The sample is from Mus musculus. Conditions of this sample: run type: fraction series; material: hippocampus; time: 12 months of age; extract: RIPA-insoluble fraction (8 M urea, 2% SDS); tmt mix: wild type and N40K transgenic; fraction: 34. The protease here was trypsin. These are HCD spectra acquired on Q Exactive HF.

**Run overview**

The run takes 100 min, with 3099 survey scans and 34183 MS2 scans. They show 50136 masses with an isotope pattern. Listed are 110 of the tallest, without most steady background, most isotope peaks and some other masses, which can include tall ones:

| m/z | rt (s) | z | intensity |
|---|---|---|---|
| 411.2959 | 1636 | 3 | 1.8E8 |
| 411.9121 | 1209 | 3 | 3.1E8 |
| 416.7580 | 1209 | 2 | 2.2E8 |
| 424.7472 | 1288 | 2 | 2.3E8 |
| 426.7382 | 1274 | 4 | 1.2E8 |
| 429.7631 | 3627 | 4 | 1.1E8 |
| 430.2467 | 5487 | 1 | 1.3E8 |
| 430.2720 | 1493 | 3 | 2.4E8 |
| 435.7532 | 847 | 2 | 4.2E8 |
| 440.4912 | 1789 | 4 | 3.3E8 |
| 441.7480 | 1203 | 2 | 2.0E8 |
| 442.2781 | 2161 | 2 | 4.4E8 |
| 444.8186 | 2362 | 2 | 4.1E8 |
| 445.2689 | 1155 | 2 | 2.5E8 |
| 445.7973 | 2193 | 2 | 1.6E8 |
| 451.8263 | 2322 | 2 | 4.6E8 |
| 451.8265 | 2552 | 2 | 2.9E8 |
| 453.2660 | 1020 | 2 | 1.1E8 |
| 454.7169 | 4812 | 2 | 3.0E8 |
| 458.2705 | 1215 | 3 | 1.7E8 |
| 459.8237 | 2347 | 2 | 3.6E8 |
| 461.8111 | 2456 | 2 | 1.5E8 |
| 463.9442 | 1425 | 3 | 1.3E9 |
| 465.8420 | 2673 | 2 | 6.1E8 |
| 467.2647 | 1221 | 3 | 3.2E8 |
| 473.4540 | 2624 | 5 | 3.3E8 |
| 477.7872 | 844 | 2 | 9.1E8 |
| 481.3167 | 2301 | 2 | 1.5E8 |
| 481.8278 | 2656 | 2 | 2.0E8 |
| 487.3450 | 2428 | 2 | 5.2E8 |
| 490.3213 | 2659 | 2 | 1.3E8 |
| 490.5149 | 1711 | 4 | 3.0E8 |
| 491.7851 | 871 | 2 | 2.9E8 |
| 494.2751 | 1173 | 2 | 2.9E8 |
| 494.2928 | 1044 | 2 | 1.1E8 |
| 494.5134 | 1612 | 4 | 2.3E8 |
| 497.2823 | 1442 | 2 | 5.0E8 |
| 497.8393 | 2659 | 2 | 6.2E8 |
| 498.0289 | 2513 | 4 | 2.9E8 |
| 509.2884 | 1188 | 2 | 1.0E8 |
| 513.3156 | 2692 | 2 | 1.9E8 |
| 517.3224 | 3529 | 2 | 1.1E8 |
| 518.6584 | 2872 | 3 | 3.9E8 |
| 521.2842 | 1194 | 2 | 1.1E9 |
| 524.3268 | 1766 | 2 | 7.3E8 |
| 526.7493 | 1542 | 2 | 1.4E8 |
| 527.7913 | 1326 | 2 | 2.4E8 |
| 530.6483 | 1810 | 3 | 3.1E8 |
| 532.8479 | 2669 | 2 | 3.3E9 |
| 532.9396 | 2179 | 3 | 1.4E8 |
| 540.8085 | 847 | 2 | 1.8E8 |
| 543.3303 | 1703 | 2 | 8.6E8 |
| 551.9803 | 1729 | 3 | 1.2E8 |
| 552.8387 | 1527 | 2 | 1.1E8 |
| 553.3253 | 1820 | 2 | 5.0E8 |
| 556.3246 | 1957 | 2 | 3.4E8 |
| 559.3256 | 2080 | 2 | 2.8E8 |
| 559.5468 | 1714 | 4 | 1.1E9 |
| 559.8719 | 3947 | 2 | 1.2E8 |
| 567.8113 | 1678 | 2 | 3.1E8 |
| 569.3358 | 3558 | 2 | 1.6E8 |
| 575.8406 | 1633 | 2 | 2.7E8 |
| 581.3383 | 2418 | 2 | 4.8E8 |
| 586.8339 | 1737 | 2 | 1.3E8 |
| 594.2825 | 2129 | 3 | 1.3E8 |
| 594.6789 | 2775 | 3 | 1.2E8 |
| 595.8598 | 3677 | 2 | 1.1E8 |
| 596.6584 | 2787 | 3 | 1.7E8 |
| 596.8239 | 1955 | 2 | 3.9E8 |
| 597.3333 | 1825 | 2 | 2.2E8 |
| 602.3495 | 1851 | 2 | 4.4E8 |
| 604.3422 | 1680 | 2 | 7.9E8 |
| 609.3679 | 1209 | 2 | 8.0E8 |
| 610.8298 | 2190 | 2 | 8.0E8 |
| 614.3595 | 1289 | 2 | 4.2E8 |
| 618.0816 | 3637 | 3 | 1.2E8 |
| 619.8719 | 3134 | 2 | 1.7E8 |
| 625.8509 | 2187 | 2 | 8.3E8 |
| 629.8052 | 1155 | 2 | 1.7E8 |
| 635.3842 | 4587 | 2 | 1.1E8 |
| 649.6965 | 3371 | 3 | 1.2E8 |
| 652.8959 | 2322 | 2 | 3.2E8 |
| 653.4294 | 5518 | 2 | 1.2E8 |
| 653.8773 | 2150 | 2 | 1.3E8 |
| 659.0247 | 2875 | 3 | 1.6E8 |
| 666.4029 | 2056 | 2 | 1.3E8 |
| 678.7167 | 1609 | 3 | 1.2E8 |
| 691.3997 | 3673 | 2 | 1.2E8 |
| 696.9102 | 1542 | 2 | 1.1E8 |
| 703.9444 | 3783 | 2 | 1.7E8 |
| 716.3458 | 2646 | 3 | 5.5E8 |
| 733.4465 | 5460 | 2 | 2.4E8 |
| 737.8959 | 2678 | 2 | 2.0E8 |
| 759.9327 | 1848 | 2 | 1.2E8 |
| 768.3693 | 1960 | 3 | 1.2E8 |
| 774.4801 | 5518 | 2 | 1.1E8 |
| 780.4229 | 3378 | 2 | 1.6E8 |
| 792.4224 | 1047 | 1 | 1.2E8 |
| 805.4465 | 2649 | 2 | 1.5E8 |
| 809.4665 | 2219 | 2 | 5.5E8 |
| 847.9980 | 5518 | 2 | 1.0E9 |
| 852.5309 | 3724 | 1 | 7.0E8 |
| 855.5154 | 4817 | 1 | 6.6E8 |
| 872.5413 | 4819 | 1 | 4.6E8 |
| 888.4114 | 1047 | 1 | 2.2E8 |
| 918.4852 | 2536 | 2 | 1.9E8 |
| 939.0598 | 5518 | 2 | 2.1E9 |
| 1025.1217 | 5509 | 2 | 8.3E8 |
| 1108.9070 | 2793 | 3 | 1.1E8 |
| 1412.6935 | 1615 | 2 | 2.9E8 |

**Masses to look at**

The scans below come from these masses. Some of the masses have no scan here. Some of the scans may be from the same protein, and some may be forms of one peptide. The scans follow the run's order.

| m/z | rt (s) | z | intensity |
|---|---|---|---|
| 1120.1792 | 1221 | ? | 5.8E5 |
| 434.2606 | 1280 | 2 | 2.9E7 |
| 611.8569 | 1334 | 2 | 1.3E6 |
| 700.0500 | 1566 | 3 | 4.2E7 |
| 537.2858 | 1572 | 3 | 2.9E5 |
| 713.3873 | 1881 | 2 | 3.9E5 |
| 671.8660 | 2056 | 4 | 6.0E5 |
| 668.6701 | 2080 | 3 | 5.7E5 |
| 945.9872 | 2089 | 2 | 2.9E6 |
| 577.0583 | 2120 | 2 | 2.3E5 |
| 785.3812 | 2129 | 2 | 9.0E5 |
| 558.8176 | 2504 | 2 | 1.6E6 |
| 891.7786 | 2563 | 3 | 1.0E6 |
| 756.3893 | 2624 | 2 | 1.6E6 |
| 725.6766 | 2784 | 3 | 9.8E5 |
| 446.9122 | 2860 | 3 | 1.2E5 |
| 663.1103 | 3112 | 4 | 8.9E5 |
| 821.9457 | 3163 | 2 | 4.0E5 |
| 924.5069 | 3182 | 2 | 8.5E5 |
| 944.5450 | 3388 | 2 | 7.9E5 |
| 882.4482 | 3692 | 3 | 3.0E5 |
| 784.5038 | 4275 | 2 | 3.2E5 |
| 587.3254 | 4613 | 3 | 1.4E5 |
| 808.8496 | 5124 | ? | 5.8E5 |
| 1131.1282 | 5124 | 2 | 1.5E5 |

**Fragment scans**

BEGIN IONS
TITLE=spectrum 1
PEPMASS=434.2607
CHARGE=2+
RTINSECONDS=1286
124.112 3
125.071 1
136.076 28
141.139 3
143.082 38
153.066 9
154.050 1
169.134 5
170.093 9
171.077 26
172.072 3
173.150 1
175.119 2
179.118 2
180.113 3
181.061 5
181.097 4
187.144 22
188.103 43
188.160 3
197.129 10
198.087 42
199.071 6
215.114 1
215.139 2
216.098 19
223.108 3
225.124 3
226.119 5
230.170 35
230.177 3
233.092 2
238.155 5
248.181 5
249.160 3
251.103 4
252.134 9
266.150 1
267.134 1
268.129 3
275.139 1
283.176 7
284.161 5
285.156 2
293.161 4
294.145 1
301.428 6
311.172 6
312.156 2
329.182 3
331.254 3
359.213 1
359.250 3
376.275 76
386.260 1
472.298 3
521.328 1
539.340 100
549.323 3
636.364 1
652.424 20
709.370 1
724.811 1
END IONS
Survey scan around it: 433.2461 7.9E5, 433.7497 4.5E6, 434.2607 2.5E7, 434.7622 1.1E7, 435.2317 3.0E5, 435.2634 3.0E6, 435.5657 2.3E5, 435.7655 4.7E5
Proposed peptide: none found

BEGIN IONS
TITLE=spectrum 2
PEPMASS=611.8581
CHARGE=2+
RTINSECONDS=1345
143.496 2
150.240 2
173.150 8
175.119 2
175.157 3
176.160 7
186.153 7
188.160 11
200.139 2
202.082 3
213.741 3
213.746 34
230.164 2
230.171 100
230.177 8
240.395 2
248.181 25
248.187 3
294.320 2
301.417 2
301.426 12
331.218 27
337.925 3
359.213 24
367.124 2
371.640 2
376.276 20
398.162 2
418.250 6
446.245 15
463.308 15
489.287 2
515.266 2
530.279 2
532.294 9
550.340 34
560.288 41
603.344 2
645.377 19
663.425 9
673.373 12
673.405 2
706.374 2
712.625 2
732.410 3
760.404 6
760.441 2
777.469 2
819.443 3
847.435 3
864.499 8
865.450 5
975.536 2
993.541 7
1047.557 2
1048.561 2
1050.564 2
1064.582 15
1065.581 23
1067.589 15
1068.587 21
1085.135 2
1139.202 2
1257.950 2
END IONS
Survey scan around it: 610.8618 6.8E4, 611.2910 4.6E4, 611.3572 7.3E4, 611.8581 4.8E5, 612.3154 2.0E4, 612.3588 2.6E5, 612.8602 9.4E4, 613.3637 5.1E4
Proposed peptide: (tmt)-ESNISSK(tmt), probable, 85% or (tmt)-ESNLSSK(tmt), outside chance, 10%
Peak identities (best match):
ion	m/z
whole tag	230.17
b3	560.29
y3	550.34
a1	331.22
b1	359.21
y1	376.28
a4	645.38
y2	463.31
b2	446.25
b4	673.37
y4	663.43
a3	532.29
y6	864.50
b5	760.40
a2	418.25
a5	732.41
b6	847.44
a6	819.44
y5-NH3	760.44
precursor-NH3++	603.34
y5	777.47

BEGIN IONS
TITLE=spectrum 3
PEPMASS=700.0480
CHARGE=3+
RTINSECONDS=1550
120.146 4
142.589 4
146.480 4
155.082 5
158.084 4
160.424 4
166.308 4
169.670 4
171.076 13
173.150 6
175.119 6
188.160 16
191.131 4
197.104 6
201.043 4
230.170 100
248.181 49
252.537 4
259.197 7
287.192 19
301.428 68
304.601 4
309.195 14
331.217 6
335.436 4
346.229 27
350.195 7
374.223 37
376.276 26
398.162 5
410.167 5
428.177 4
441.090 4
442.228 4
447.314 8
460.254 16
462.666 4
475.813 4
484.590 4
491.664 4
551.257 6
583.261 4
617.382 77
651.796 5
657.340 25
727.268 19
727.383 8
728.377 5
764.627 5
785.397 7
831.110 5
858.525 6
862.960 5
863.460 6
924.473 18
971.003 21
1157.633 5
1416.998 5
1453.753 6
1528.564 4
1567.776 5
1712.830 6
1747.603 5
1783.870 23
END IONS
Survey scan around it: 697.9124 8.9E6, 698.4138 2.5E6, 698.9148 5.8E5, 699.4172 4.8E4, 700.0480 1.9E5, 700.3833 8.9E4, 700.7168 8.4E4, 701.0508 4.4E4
Proposed peptide: no reliable match

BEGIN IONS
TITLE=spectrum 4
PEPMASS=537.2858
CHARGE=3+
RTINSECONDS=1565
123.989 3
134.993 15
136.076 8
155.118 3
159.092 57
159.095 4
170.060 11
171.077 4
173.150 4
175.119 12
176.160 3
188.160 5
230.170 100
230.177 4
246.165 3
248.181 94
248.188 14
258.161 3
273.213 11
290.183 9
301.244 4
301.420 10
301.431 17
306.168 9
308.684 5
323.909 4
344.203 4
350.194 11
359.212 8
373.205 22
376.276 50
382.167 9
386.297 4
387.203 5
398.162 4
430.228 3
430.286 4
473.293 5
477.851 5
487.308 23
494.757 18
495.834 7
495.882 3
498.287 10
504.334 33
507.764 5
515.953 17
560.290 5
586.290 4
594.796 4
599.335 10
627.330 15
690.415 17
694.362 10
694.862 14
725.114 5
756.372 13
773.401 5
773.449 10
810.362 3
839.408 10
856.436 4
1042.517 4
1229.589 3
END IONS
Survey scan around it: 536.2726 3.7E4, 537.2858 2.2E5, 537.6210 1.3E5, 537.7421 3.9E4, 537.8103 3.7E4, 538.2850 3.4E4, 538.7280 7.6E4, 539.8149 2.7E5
Proposed peptide: (tmt)-EREEM(ox)WQK(tmt), secure, 99%
Peak identities:
ion	m/z
whole tag	230.17
imm W	159.09
y1	376.28
y2	504.33
y2-NH3	487.31
precursor-CH4SO+++	515.95
y3	690.42
b3-NH3	627.33
b4-NH3	756.37
y4-CH4SO	773.45
b2-NH3	498.29
b1	359.21
b4	773.40
b4++	387.20
b5-CH4SO	856.44
b6-CH4SO	1042.52
b2++	258.16

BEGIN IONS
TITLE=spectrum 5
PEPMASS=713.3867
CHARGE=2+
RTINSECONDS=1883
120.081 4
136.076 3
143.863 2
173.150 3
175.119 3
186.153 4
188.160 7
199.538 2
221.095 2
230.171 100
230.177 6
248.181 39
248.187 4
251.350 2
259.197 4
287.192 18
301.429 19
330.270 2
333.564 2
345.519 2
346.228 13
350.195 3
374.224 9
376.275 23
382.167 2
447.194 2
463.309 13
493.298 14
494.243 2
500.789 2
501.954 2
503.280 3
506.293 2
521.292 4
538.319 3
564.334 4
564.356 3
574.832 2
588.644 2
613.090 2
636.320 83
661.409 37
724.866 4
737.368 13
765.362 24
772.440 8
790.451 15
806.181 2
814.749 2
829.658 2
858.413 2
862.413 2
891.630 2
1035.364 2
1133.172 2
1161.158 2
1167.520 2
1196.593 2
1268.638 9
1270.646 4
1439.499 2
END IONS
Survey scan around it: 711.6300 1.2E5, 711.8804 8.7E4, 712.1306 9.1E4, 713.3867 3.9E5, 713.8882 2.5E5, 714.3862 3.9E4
Proposed peptide: (tmt)-GSFDEPTSK(tmt), secure, 99%
Peak identities:
ion	m/z
whole tag	230.17
b4	636.32
y4	661.41
b5	765.36
y1	376.28
b1	287.19
y5	790.45
a3	493.30
a5	737.37
y2	463.31
a2	346.23
b2	374.22
y5-H2O	772.44
a1	259.20
b3	521.29
imm F	120.08
y3	564.36
b3-H2O	503.28
b6	862.41

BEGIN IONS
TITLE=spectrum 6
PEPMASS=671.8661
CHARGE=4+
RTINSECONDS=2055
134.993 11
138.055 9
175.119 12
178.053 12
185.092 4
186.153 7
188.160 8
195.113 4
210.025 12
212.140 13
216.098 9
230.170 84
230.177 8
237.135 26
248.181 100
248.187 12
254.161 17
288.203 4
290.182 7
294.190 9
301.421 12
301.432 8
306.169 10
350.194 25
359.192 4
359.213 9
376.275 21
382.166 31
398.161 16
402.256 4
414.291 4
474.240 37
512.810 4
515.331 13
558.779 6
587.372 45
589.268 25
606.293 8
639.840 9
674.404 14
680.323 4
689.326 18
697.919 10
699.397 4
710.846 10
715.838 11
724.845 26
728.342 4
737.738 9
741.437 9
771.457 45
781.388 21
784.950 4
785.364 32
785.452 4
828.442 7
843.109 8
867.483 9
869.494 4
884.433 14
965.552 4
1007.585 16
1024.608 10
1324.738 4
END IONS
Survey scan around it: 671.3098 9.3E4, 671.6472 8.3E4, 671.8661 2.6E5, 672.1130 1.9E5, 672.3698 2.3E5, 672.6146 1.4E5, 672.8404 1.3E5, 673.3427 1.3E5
Proposed peptide: (tmt)-EDDRGVSQSSSALVPRPSPNK(tmt), secure, 99%
Peak identities:
ion	m/z
whole tag	230.17
y3	587.37
y5	771.46
b2	474.24
b5-NH3	785.36
b12++	724.85
b3	589.27
y1	376.28
b13++	781.39
b11++	689.33
int(PR)	254.16
y7-NH3	1007.59
y4	674.40
b6-NH3	884.43
b12-H2O++	715.84
y11++	697.92
y7	1024.61
y12++	741.44
int(SQ)	216.10
b1	359.21
y19+++	737.74
y3++	294.19
b8++	558.78
b4-NH3	728.34
y13++ isotope	785.45
y18+++	699.40
y13++	784.95
b11-H2O++	680.32
int(PS)	185.09
int(SSAL)	359.19
y7++	512.81

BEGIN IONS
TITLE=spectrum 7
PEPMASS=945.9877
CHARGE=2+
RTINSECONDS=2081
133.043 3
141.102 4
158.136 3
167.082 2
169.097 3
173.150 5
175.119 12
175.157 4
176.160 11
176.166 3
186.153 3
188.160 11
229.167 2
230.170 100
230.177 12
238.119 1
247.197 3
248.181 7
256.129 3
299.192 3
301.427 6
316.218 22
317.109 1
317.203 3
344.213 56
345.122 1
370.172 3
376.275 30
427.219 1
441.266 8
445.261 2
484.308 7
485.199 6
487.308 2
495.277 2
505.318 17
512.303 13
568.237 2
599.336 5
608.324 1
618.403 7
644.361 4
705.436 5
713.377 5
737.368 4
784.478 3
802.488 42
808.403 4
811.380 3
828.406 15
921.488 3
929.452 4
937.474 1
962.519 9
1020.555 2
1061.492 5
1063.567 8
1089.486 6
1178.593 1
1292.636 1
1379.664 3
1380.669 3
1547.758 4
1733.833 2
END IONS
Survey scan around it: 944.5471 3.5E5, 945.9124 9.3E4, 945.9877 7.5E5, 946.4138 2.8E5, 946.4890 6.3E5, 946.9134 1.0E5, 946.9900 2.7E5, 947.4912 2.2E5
Proposed peptide: (tmt)-NPASNDTC(cam)PSLEK(tmt), secure, 99%
Peak identities:
ion	m/z
whole tag	230.17
b1	344.21
y5	802.49
y1	376.28
a1	316.22
y2	505.32
b6	828.41
b3	512.30
y6	962.52
b2	441.27
y7	1063.57
y3	618.40
a3	484.31
int(PASND)	485.20
b8	1089.49
y4	705.44
b4	599.34
b5	713.38
a8	1061.49
int(PA-CO)	141.10
y12	1547.76
b7	929.45
int(PA)	169.10
int(PAS)	256.13
y10 isotope	1380.67
int(PASN)	370.17
imm C(cam)	133.04
y10	1379.66
y5-H2O	784.48
b6-NH3	811.38
b3-NH3	495.28
y2-H2O	487.31
int(C(cam)PS)	345.12
int(PAS-H2O)	238.12
y9	1292.64
int(SND)	317.11
y8	1178.59
precursor-NH3++	937.47
int(PSLE)	427.22

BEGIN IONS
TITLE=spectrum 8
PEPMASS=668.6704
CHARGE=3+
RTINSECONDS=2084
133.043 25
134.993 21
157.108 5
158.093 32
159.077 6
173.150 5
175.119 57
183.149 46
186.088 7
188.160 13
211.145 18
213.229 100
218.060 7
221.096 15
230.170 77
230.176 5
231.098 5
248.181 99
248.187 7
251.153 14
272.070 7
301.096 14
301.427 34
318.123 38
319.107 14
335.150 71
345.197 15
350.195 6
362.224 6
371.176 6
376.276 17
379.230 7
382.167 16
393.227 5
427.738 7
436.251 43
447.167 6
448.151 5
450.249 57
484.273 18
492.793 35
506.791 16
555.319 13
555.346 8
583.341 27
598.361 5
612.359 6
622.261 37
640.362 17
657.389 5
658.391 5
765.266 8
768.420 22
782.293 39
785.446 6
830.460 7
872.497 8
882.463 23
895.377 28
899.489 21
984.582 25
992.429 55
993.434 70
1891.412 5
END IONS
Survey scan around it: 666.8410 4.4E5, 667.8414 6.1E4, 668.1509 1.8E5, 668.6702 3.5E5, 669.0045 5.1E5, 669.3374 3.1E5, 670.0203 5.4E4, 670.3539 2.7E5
Proposed peptide: (tmt)-DRVGQNLPLC(cam)GTEC(cam)R, secure, 99%
Peak identities:
ion	m/z
whole tag	230.17
y2	335.15
b6++	450.25
y1	175.12
y8	992.43
int(LP-CO)	183.15
y6	782.29
y2-NH3	318.12
y5	622.26
y1-NH3	158.09
y7	895.38
b3-NH3	583.34
imm C(cam)	133.04
b6-NH3	882.46
b5-NH3	768.42
b6	899.49
int(LP)	211.15
b2-NH3	484.27
b4-NH3	640.36
b7++	506.79
b1	345.20
b2++	251.15
int(C(cam)GT-H2O)	301.10
int(C(cam)GT)	319.11
b8++	555.32
y6-NH3	765.27
int(C(cam)G)	218.06
int(GQ)	186.09
int(GT)	159.08
int(PLC(cam))	371.18
b5	785.45
y3-NH3	447.17
int(TE)	231.10
y1-H2O	157.11
b4	657.39
int(C(cam)GTE)	448.15
b5++	393.23

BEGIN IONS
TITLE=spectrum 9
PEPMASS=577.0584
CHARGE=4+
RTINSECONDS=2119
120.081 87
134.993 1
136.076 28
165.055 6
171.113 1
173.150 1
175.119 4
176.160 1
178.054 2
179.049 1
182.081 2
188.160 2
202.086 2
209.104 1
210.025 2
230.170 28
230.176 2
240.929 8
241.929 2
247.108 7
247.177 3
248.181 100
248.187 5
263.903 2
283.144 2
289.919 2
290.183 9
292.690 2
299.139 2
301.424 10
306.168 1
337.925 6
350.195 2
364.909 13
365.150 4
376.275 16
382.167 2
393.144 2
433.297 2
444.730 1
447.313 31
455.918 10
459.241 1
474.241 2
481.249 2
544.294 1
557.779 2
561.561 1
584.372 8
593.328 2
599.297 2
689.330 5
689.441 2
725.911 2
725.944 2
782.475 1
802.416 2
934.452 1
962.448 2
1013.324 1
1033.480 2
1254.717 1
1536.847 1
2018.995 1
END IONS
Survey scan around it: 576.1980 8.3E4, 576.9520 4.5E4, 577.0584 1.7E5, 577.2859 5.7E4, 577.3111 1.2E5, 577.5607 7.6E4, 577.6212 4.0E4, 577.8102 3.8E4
Proposed peptide: no reliable match

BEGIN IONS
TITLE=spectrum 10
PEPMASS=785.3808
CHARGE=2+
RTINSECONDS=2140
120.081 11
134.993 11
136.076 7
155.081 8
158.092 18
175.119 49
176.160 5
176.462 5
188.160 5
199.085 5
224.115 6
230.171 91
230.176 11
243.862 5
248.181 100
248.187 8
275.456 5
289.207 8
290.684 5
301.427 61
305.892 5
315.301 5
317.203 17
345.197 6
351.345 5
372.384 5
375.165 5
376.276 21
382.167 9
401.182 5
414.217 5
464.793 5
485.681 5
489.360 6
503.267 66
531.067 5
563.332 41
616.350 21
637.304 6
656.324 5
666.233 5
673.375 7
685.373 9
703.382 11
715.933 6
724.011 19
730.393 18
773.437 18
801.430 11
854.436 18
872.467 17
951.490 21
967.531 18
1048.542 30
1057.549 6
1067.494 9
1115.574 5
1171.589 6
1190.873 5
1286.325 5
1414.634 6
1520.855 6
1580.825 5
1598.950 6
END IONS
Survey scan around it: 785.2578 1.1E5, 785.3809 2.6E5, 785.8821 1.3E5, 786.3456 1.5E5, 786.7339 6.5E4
Proposed peptide: (tmt)-SADLSFC(cam)QQER, secure, 98%
Peak identities:
ion	m/z
whole tag	230.17
b3	503.27
y1	175.12
b4	616.35
y1-NH3	158.09
b1	317.20
imm F	120.08
b5	703.38
y8	1067.49
b5-H2O	685.37
a1	289.21

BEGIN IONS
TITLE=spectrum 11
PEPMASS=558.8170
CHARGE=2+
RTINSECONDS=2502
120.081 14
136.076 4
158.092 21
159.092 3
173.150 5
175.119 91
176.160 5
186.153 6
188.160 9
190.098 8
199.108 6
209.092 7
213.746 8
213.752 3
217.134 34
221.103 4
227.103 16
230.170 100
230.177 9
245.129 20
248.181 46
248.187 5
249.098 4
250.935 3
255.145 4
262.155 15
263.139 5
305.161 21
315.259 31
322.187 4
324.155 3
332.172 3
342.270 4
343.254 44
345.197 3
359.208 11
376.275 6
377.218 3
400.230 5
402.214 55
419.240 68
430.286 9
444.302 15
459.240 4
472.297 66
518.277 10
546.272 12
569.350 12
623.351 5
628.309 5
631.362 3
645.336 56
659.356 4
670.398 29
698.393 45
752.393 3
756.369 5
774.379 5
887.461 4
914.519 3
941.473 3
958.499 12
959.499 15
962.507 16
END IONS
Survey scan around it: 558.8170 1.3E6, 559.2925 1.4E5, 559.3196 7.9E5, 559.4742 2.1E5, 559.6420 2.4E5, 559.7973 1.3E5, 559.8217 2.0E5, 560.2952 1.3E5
Proposed peptide: (tmt)-IEPEPFR, secure, 99%
Peak identities:
ion	m/z
whole tag	230.17
y1	175.12
y3	419.24
b2	472.30
y5	645.34
y3-NH3	402.21
b4	698.39
b1	343.25
int(PF-CO)	217.13
a1	315.26
a4	670.40
y1-NH3	158.09
y2-NH3	305.16
int(PF)	245.13
int(EP)	227.10
a2	444.30
imm F	120.08
b3	569.35
int(EP-H2O)	209.09
int(EP-CO)	199.11
y6	774.38
y5-NH3	628.31
y6-H2O	756.37
y2	322.19
int(PEP)	324.16
Likely interfering peptide: (tmt)-DNSIQHEFSLTR/3 at m/z 559.29, with b2 459.24, b3 546.27, y5 623.35, b4 659.36, y6 752.39

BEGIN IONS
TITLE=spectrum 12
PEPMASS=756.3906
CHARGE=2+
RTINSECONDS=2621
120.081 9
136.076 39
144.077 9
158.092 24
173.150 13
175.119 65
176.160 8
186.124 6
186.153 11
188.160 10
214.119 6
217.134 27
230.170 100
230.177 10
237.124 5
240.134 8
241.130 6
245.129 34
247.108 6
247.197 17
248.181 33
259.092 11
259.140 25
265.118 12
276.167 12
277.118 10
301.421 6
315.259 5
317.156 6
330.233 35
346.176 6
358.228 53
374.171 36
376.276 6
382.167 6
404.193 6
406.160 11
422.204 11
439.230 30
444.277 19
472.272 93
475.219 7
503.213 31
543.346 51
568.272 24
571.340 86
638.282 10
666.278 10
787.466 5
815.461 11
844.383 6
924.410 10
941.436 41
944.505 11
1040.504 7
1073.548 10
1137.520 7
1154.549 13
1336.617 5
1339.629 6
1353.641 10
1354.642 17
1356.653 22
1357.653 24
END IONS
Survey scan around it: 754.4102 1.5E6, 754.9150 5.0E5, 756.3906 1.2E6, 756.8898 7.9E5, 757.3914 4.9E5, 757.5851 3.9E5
Proposed peptide: (tmt)-QNVPFEEYTR, secure, 99%
Peak identities:
ion	m/z
whole tag	230.17
b2	472.27
b3	571.34
y1	175.12
b1	358.23
a3	543.35
y7	941.44
imm Y	136.08
int(PFE)	374.17
a1	330.23
int(PF)	245.13
int(PFEE)	503.21
y3	439.23
int(PF-CO)	217.13
y2-NH3	259.14
y1-NH3	158.09
y4	568.27
a2	444.28
y9	1154.55
int(YT)	265.12
y2	276.17
y3-NH3	422.20
int(EE)	259.09
b5	815.46
b6	944.51
int(FEE)	406.16
y7-NH3	924.41
b7	1073.55
int(PFEEY)	666.28
int(FE)	277.12
imm F	120.08
y8	1040.50
y9-NH3	1137.52
y6	844.38
int(YT-H2O)	247.11
int(NV)	214.12
int(NV-CO)	186.12
int(YT-CO)	237.12
a5	787.47

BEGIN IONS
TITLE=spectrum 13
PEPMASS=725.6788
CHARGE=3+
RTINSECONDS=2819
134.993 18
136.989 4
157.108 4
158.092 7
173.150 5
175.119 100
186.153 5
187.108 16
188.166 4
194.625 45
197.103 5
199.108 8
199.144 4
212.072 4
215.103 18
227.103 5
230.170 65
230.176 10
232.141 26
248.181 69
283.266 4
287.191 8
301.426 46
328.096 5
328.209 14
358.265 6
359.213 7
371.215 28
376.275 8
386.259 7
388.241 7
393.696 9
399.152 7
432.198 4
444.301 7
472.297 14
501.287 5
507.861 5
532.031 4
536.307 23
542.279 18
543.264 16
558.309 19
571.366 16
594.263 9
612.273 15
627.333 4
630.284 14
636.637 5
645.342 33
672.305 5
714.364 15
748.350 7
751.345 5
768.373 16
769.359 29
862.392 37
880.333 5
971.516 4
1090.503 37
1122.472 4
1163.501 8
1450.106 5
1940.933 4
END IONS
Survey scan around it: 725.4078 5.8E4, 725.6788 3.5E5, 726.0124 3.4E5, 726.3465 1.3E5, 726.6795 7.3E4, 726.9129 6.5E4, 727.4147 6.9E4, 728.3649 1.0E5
Proposed peptide: unassigned

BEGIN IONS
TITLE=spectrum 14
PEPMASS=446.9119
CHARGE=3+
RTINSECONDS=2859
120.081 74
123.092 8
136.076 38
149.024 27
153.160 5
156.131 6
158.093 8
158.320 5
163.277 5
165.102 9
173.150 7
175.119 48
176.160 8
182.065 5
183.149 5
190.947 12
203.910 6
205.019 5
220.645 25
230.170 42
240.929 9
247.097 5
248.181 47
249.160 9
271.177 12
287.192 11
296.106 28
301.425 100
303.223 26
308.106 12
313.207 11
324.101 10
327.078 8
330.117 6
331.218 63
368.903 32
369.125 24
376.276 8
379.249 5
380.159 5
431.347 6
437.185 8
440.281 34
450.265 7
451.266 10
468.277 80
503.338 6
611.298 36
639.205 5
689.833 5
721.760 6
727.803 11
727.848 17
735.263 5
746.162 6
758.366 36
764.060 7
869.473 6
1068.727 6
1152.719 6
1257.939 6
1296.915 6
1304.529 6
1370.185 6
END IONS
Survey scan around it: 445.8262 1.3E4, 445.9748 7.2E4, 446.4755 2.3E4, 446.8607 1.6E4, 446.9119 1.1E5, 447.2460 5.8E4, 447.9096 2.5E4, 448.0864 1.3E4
Proposed peptide: (tmt)-THIFC(cam)YLR, probable, 95%
Peak identities:
ion	m/z
b2	468.28
imm F	120.08
b1	331.22
y1	175.12
whole tag	230.17
imm Y	136.08
y5	758.37
y4	611.30
a2	440.28
int(C(cam)Y-CO)	296.11
a1	303.22
int(FC(cam))	308.11
y2-NH3	271.18
int(C(cam)Y)	324.10
y3	451.27
int(C(cam)YL)	437.19
y1-NH3	158.09
b2-H2O	450.27

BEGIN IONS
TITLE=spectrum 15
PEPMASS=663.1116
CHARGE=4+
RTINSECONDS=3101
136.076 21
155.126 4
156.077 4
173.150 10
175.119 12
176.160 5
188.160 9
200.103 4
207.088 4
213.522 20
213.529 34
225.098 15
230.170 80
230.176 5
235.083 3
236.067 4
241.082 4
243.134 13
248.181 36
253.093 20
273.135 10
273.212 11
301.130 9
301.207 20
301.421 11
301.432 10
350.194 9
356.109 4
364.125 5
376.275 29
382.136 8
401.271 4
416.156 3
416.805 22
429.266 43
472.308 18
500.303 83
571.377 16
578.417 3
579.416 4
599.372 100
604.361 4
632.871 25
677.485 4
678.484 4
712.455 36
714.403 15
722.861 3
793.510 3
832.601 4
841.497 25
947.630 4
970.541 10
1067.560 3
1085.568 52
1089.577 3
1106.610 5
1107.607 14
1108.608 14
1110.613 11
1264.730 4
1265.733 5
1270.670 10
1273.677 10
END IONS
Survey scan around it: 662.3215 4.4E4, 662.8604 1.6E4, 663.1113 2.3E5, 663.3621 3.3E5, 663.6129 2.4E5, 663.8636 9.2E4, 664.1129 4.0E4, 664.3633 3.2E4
Proposed peptide: (tmt)-AQAVLEEDHYGMEDVK(tmt)K(tmt), secure, 99%
Peak identities:
ion	m/z
b4	599.37
b3	500.30
whole tag	230.17
b8	1085.57
b2	429.27
b5	712.46
y1	376.28
b6	841.50
y7++	632.87
y3++	416.81
imm Y	136.08
b1	301.21
int(DH)	253.09
a3	472.31
a4	571.38
y8++	714.40
int(DH-CO)	225.10
int(LE)	243.13
a1	273.21
int(HY-CO)	273.14
b7	970.54
int(HY)	301.13
int(EDH)	382.14
y7 isotope	1265.73
int(EDH-H2O)	364.13
y3	832.60
y6++	604.36
int(QA)	200.10
a2	401.27
y4	947.63
y7	1264.73
int(DHY)	416.16
b8-H2O	1067.56

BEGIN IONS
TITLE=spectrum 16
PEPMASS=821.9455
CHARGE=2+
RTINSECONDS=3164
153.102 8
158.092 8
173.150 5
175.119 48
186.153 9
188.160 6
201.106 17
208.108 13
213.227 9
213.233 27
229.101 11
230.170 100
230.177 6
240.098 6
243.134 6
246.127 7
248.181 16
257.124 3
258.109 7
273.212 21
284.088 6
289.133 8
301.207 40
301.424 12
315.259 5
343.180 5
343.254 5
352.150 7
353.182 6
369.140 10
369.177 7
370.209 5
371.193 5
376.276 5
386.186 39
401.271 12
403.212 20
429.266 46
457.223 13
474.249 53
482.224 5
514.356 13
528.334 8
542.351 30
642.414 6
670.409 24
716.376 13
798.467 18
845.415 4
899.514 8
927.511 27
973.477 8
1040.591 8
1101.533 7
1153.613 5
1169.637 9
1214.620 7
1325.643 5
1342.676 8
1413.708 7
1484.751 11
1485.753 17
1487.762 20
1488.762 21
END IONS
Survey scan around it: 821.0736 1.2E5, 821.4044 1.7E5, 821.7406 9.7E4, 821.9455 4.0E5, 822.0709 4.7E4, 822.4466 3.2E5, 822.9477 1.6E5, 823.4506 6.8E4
Proposed peptide: (tmt)-AQLQQELEAPMR, secure, 99%
Peak identities:
ion	m/z
whole tag	230.17
y4	474.25
y1	175.12
b2	429.27
b1	301.21
y3-NH3	386.19
b3	542.35
b6	927.51
b4	670.41
a1	273.21
y3	403.21
b5	798.47
int(PM-CO)	201.11
y4-NH3	457.22
y6	716.38
a3	514.36
a2	401.27
int(PM)	229.10
b8	1169.64
y2-NH3	289.13
y11	1342.68
y1-NH3	158.09
b7	1040.59
a6	899.51
y8	973.48
y10	1214.62
int(QE)	258.11
y9	1101.53
int(EL)	243.13
int(QE-H2O)	240.10
a4	642.41
int(QEL-H2O)	353.18
int(QLQ)	370.21
int(QEL)	371.19
y11-NH3	1325.64
y7	845.42
int(QQ)	257.12

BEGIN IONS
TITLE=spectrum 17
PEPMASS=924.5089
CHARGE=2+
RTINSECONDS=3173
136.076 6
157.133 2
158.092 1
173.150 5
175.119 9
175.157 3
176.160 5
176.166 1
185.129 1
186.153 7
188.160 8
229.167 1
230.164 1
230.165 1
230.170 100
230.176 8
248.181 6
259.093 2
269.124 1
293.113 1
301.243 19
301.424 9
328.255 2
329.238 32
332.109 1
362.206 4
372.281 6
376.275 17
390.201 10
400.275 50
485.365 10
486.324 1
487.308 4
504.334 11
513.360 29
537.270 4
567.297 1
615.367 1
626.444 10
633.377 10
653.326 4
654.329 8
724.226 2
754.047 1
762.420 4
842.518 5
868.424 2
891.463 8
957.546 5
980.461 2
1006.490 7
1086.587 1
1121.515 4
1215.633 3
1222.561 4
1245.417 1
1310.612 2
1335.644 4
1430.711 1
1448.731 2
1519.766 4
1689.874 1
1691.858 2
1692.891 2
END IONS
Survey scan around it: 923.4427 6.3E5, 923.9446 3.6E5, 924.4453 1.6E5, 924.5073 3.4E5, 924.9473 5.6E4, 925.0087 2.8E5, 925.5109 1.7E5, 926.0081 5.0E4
Proposed peptide: (tmt)-VAILTDDEEEQK(tmt), secure, 99%
Peak identities:
ion	m/z
whole tag	230.17
b2	400.28
b1	329.24
b3	513.36
a1	301.24
y1	376.28
y2	504.33
a3	485.37
y3	633.38
b4	626.44
y5	891.46
y6	1006.49
a2	372.28
b7	957.55
b6	842.52
y11	1519.77
y8	1222.56
y2-NH3	487.31
y9	1335.64
y4	762.42
y7	1121.52
b9	1215.63
int(EE)	259.09
int(AI-CO)	157.13
y10	1448.73
b8	1086.59
y3-H2O	615.37
int(AI)	185.13
y2-H2O	486.32
int(TDD)	332.11
y10-H2O	1430.71

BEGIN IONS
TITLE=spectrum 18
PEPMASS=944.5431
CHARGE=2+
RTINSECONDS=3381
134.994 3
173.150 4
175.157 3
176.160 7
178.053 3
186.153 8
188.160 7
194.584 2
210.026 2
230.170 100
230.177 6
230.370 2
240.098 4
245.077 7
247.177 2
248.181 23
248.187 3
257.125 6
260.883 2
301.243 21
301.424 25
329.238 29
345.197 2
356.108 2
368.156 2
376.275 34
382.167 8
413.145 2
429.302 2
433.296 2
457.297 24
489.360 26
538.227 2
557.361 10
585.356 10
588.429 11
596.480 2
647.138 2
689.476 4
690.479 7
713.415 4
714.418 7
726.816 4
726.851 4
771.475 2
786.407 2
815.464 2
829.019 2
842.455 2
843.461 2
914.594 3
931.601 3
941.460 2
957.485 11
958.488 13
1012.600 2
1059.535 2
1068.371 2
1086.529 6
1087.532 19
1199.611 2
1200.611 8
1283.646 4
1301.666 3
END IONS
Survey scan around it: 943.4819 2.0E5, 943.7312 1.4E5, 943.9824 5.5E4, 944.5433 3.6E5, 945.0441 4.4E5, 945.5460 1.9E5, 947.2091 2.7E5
Proposed peptide: (tmt)-VQQQEDEITVLK(tmt), secure, 99%
Peak identities:
ion	m/z
whole tag	230.17
y1	376.28
b1	329.24
y2	489.36
b2	457.30
a1	301.24
b6 isotope	958.49
b6	957.49
y3	588.43
a3	557.36
b3	585.36
b7	1086.53
y4	689.48
b4	713.42
y6	931.60
b8	1199.61
b5	842.46
a2	429.30

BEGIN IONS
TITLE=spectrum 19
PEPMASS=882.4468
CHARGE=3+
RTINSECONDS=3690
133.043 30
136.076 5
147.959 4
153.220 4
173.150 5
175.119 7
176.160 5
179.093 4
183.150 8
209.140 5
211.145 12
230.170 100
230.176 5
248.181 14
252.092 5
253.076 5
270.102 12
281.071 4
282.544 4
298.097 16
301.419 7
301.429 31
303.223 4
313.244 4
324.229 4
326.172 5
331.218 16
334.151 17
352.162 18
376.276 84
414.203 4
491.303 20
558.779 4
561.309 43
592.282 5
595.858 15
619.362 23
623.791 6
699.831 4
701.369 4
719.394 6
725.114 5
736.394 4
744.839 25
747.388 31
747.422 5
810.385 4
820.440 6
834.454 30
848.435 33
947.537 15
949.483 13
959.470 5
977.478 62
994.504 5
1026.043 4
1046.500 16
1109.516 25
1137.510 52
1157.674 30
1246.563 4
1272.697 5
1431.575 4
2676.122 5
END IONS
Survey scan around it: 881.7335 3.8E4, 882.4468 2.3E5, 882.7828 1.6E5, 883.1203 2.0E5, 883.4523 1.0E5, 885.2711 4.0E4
Proposed peptide: (tmt)-TTEWTEC(cam)HVDPLLSQQDK(tmt), secure, 99%
Peak identities:
ion	m/z
whole tag	230.17
y1	376.28
b6	977.48
b7	1137.51
b3	561.31
b5	848.44
b4	747.39
y5	834.45
y8	1157.67
imm C(cam)	133.04
b10++	744.84
a7	1109.52
y3	619.36
y2	491.30
int(HVD)	352.16
int(C(cam)H)	298.10
b1	331.22
y6	947.54
a6	949.48
int(C(cam)H-CO)	270.10
int(PL)	211.15
int(PL-CO)	183.15
a5	820.44
a4	719.39
b6-H2O	959.47
int(DPL)	326.17
y9	1272.70
y4	747.42
a1	303.22
int(PLL)	324.23

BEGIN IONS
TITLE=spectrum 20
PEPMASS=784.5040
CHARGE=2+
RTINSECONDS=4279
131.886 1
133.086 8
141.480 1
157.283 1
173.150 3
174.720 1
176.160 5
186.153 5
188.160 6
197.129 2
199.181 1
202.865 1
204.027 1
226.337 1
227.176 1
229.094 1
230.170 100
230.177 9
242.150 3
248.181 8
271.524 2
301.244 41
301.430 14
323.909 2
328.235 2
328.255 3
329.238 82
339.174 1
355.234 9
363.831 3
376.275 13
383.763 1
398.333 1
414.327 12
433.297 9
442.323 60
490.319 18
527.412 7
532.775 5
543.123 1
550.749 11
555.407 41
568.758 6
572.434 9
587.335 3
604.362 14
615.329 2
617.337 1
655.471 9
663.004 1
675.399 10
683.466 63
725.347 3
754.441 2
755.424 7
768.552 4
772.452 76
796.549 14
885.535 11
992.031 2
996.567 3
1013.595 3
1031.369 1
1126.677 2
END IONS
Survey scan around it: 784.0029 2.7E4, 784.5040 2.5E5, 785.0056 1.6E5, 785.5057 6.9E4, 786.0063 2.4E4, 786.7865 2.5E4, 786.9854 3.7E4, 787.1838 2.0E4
Proposed peptide: (tmt)-VIIQLPANGGK(tmt), secure, 99%
Peak identities:
ion	m/z
whole tag	230.17
b1	329.24
y6	772.45
b4	683.47
b2	442.32
a1	301.24
b3	555.41
y3	490.32
b5	796.55
y4	604.36
y1	376.28
a2	414.33
y7	885.54
y5	675.40
a4	655.47
int(IIQ)	355.23
y2	433.30
a3	527.41
y6-NH3	755.42
a5	768.55
int(IQ)	242.15
y8-NH3	996.57
y4-NH3	587.34
y8	1013.60
y9	1126.68
int(II-CO)	199.18
int(II)	227.18
int(NGG)	229.09

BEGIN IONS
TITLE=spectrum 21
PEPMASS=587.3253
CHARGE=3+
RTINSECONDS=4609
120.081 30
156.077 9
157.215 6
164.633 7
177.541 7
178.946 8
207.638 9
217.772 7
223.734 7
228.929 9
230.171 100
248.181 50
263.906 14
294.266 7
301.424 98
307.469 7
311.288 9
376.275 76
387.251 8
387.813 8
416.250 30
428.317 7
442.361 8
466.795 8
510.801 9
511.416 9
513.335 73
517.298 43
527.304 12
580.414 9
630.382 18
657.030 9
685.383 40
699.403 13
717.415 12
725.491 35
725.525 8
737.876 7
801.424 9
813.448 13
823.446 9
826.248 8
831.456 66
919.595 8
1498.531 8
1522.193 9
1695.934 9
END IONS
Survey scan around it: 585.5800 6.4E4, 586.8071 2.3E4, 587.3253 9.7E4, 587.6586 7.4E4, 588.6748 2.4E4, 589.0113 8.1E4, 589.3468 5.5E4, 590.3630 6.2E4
Proposed peptide: (tmt)-WTLSNMLGDHK(tmt), secure, 99%
Peak identities:
ion	m/z
whole tag	230.17
y1	376.28
y2	513.34
b5	831.46
b2	517.30
y4	685.38
b1	416.25
b3	630.38
b4-H2O	699.40
b5-H2O	813.45
b4	717.42

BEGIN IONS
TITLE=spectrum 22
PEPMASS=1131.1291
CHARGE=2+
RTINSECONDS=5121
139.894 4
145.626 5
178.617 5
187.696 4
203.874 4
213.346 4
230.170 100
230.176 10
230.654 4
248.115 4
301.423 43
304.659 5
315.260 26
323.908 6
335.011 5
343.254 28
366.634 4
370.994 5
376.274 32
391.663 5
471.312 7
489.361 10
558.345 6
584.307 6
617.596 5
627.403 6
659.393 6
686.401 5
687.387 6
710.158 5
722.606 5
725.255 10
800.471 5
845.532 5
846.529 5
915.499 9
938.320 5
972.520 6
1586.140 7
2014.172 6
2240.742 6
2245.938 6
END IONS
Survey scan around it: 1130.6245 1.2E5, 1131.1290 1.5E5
Proposed peptide: (tmt)-IQSELDGLQSDNEILK(tmt) isolated at M+1, secure, 99%
Peak identities:
ion	m/z
whole tag	230.17
y1	376.27
b1	343.25
a1	315.26
y2	489.36
b6	915.50
b2	471.31
b7	972.52
b4	687.39
a4	659.39
b3	558.35
y5 isotope	846.53
y5	845.53
b5	800.47

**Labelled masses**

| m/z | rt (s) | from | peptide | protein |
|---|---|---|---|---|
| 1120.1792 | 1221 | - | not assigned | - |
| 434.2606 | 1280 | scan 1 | not assigned | - |
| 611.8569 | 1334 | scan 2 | (tmt)-ESNISSK(tmt) | Kctd16 (or a close relative) |
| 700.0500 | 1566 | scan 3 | not assigned | - |
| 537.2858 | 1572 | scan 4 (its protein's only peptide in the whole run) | (tmt)-EREEM(ox)WQK(tmt) | Ppp2r5d (rests on one peptide) |
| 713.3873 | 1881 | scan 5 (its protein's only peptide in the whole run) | (tmt)-GSFDEPTSK(tmt) | Prkg2 (rests on one peptide) |
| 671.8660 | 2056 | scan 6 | (tmt)-EDDRGVSQSSSALVPRPSPNK(tmt) | Jph1 |
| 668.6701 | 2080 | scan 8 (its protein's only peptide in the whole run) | (tmt)-DRVGQNLPLC(cam)GTEC(cam)R | Aar2 (rests on one peptide) |
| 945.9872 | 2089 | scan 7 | (tmt)-NPASNDTC(cam)PSLEK(tmt) | Jph1 |
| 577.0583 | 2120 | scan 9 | not assigned | - |
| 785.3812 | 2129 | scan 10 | (tmt)-SADLSFC(cam)QQER | Thsd7a |
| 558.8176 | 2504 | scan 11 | (tmt)-IEPEPFR | Gss |
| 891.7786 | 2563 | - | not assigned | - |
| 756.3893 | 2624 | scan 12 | (tmt)-QNVPFEEYTR | Cep83 |
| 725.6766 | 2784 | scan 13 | not assigned | - |
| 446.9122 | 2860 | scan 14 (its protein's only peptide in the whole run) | (tmt)-THIFC(cam)YLR | Kmt5c (rests on one peptide) |
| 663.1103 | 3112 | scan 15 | (tmt)-AQAVLEEDHYGMEDVK(tmt)K(tmt) | Lonp1 |
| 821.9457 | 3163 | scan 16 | (tmt)-AQLQQELEAPMR | Cep83 |
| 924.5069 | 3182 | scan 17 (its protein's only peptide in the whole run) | (tmt)-VAILTDDEEEQK(tmt) | Mfsd6 (or a close relative) (rests on one peptide) |
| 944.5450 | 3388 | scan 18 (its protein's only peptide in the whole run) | (tmt)-VQQQEDEITVLK(tmt) | Eml4 (or a close relative) (rests on one peptide) |
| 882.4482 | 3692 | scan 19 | (tmt)-TTEWTEC(cam)HVDPLLSQQDK(tmt) | Thsd7a |
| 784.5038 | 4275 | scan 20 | (tmt)-VIIQLPANGGK(tmt) | Thsd7a |
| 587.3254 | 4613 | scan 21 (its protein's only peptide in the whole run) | (tmt)-WTLSNMLGDHK(tmt) | Chmp7 (rests on one peptide) |
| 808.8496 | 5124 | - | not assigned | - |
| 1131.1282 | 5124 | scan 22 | (tmt)-IQSELDGLQSDNEILK(tmt) isolated at M+1 | Cep83 |

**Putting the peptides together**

- Scans 6 and 7: 2 peptides of Junctophilin-1 (Jph1, Q9ET80). These scans cover residues 567-587 and 618-630 of its 660 residues.
- Scans 10, 19 and 20: 3 peptides of Thrombospondin type-1 domain-containing protein 7A (Thsd7a, Q69ZU6). These scans cover residues 326-336, 418-435 and 791-801 of its 1645 residues.
- Scans 12, 16 and 22: 3 peptides of Centrosomal protein of 83 kDa (Cep83, Q9D5R3). These scans cover residues 111-122, 335-350 and 596-605 of its 692 residues.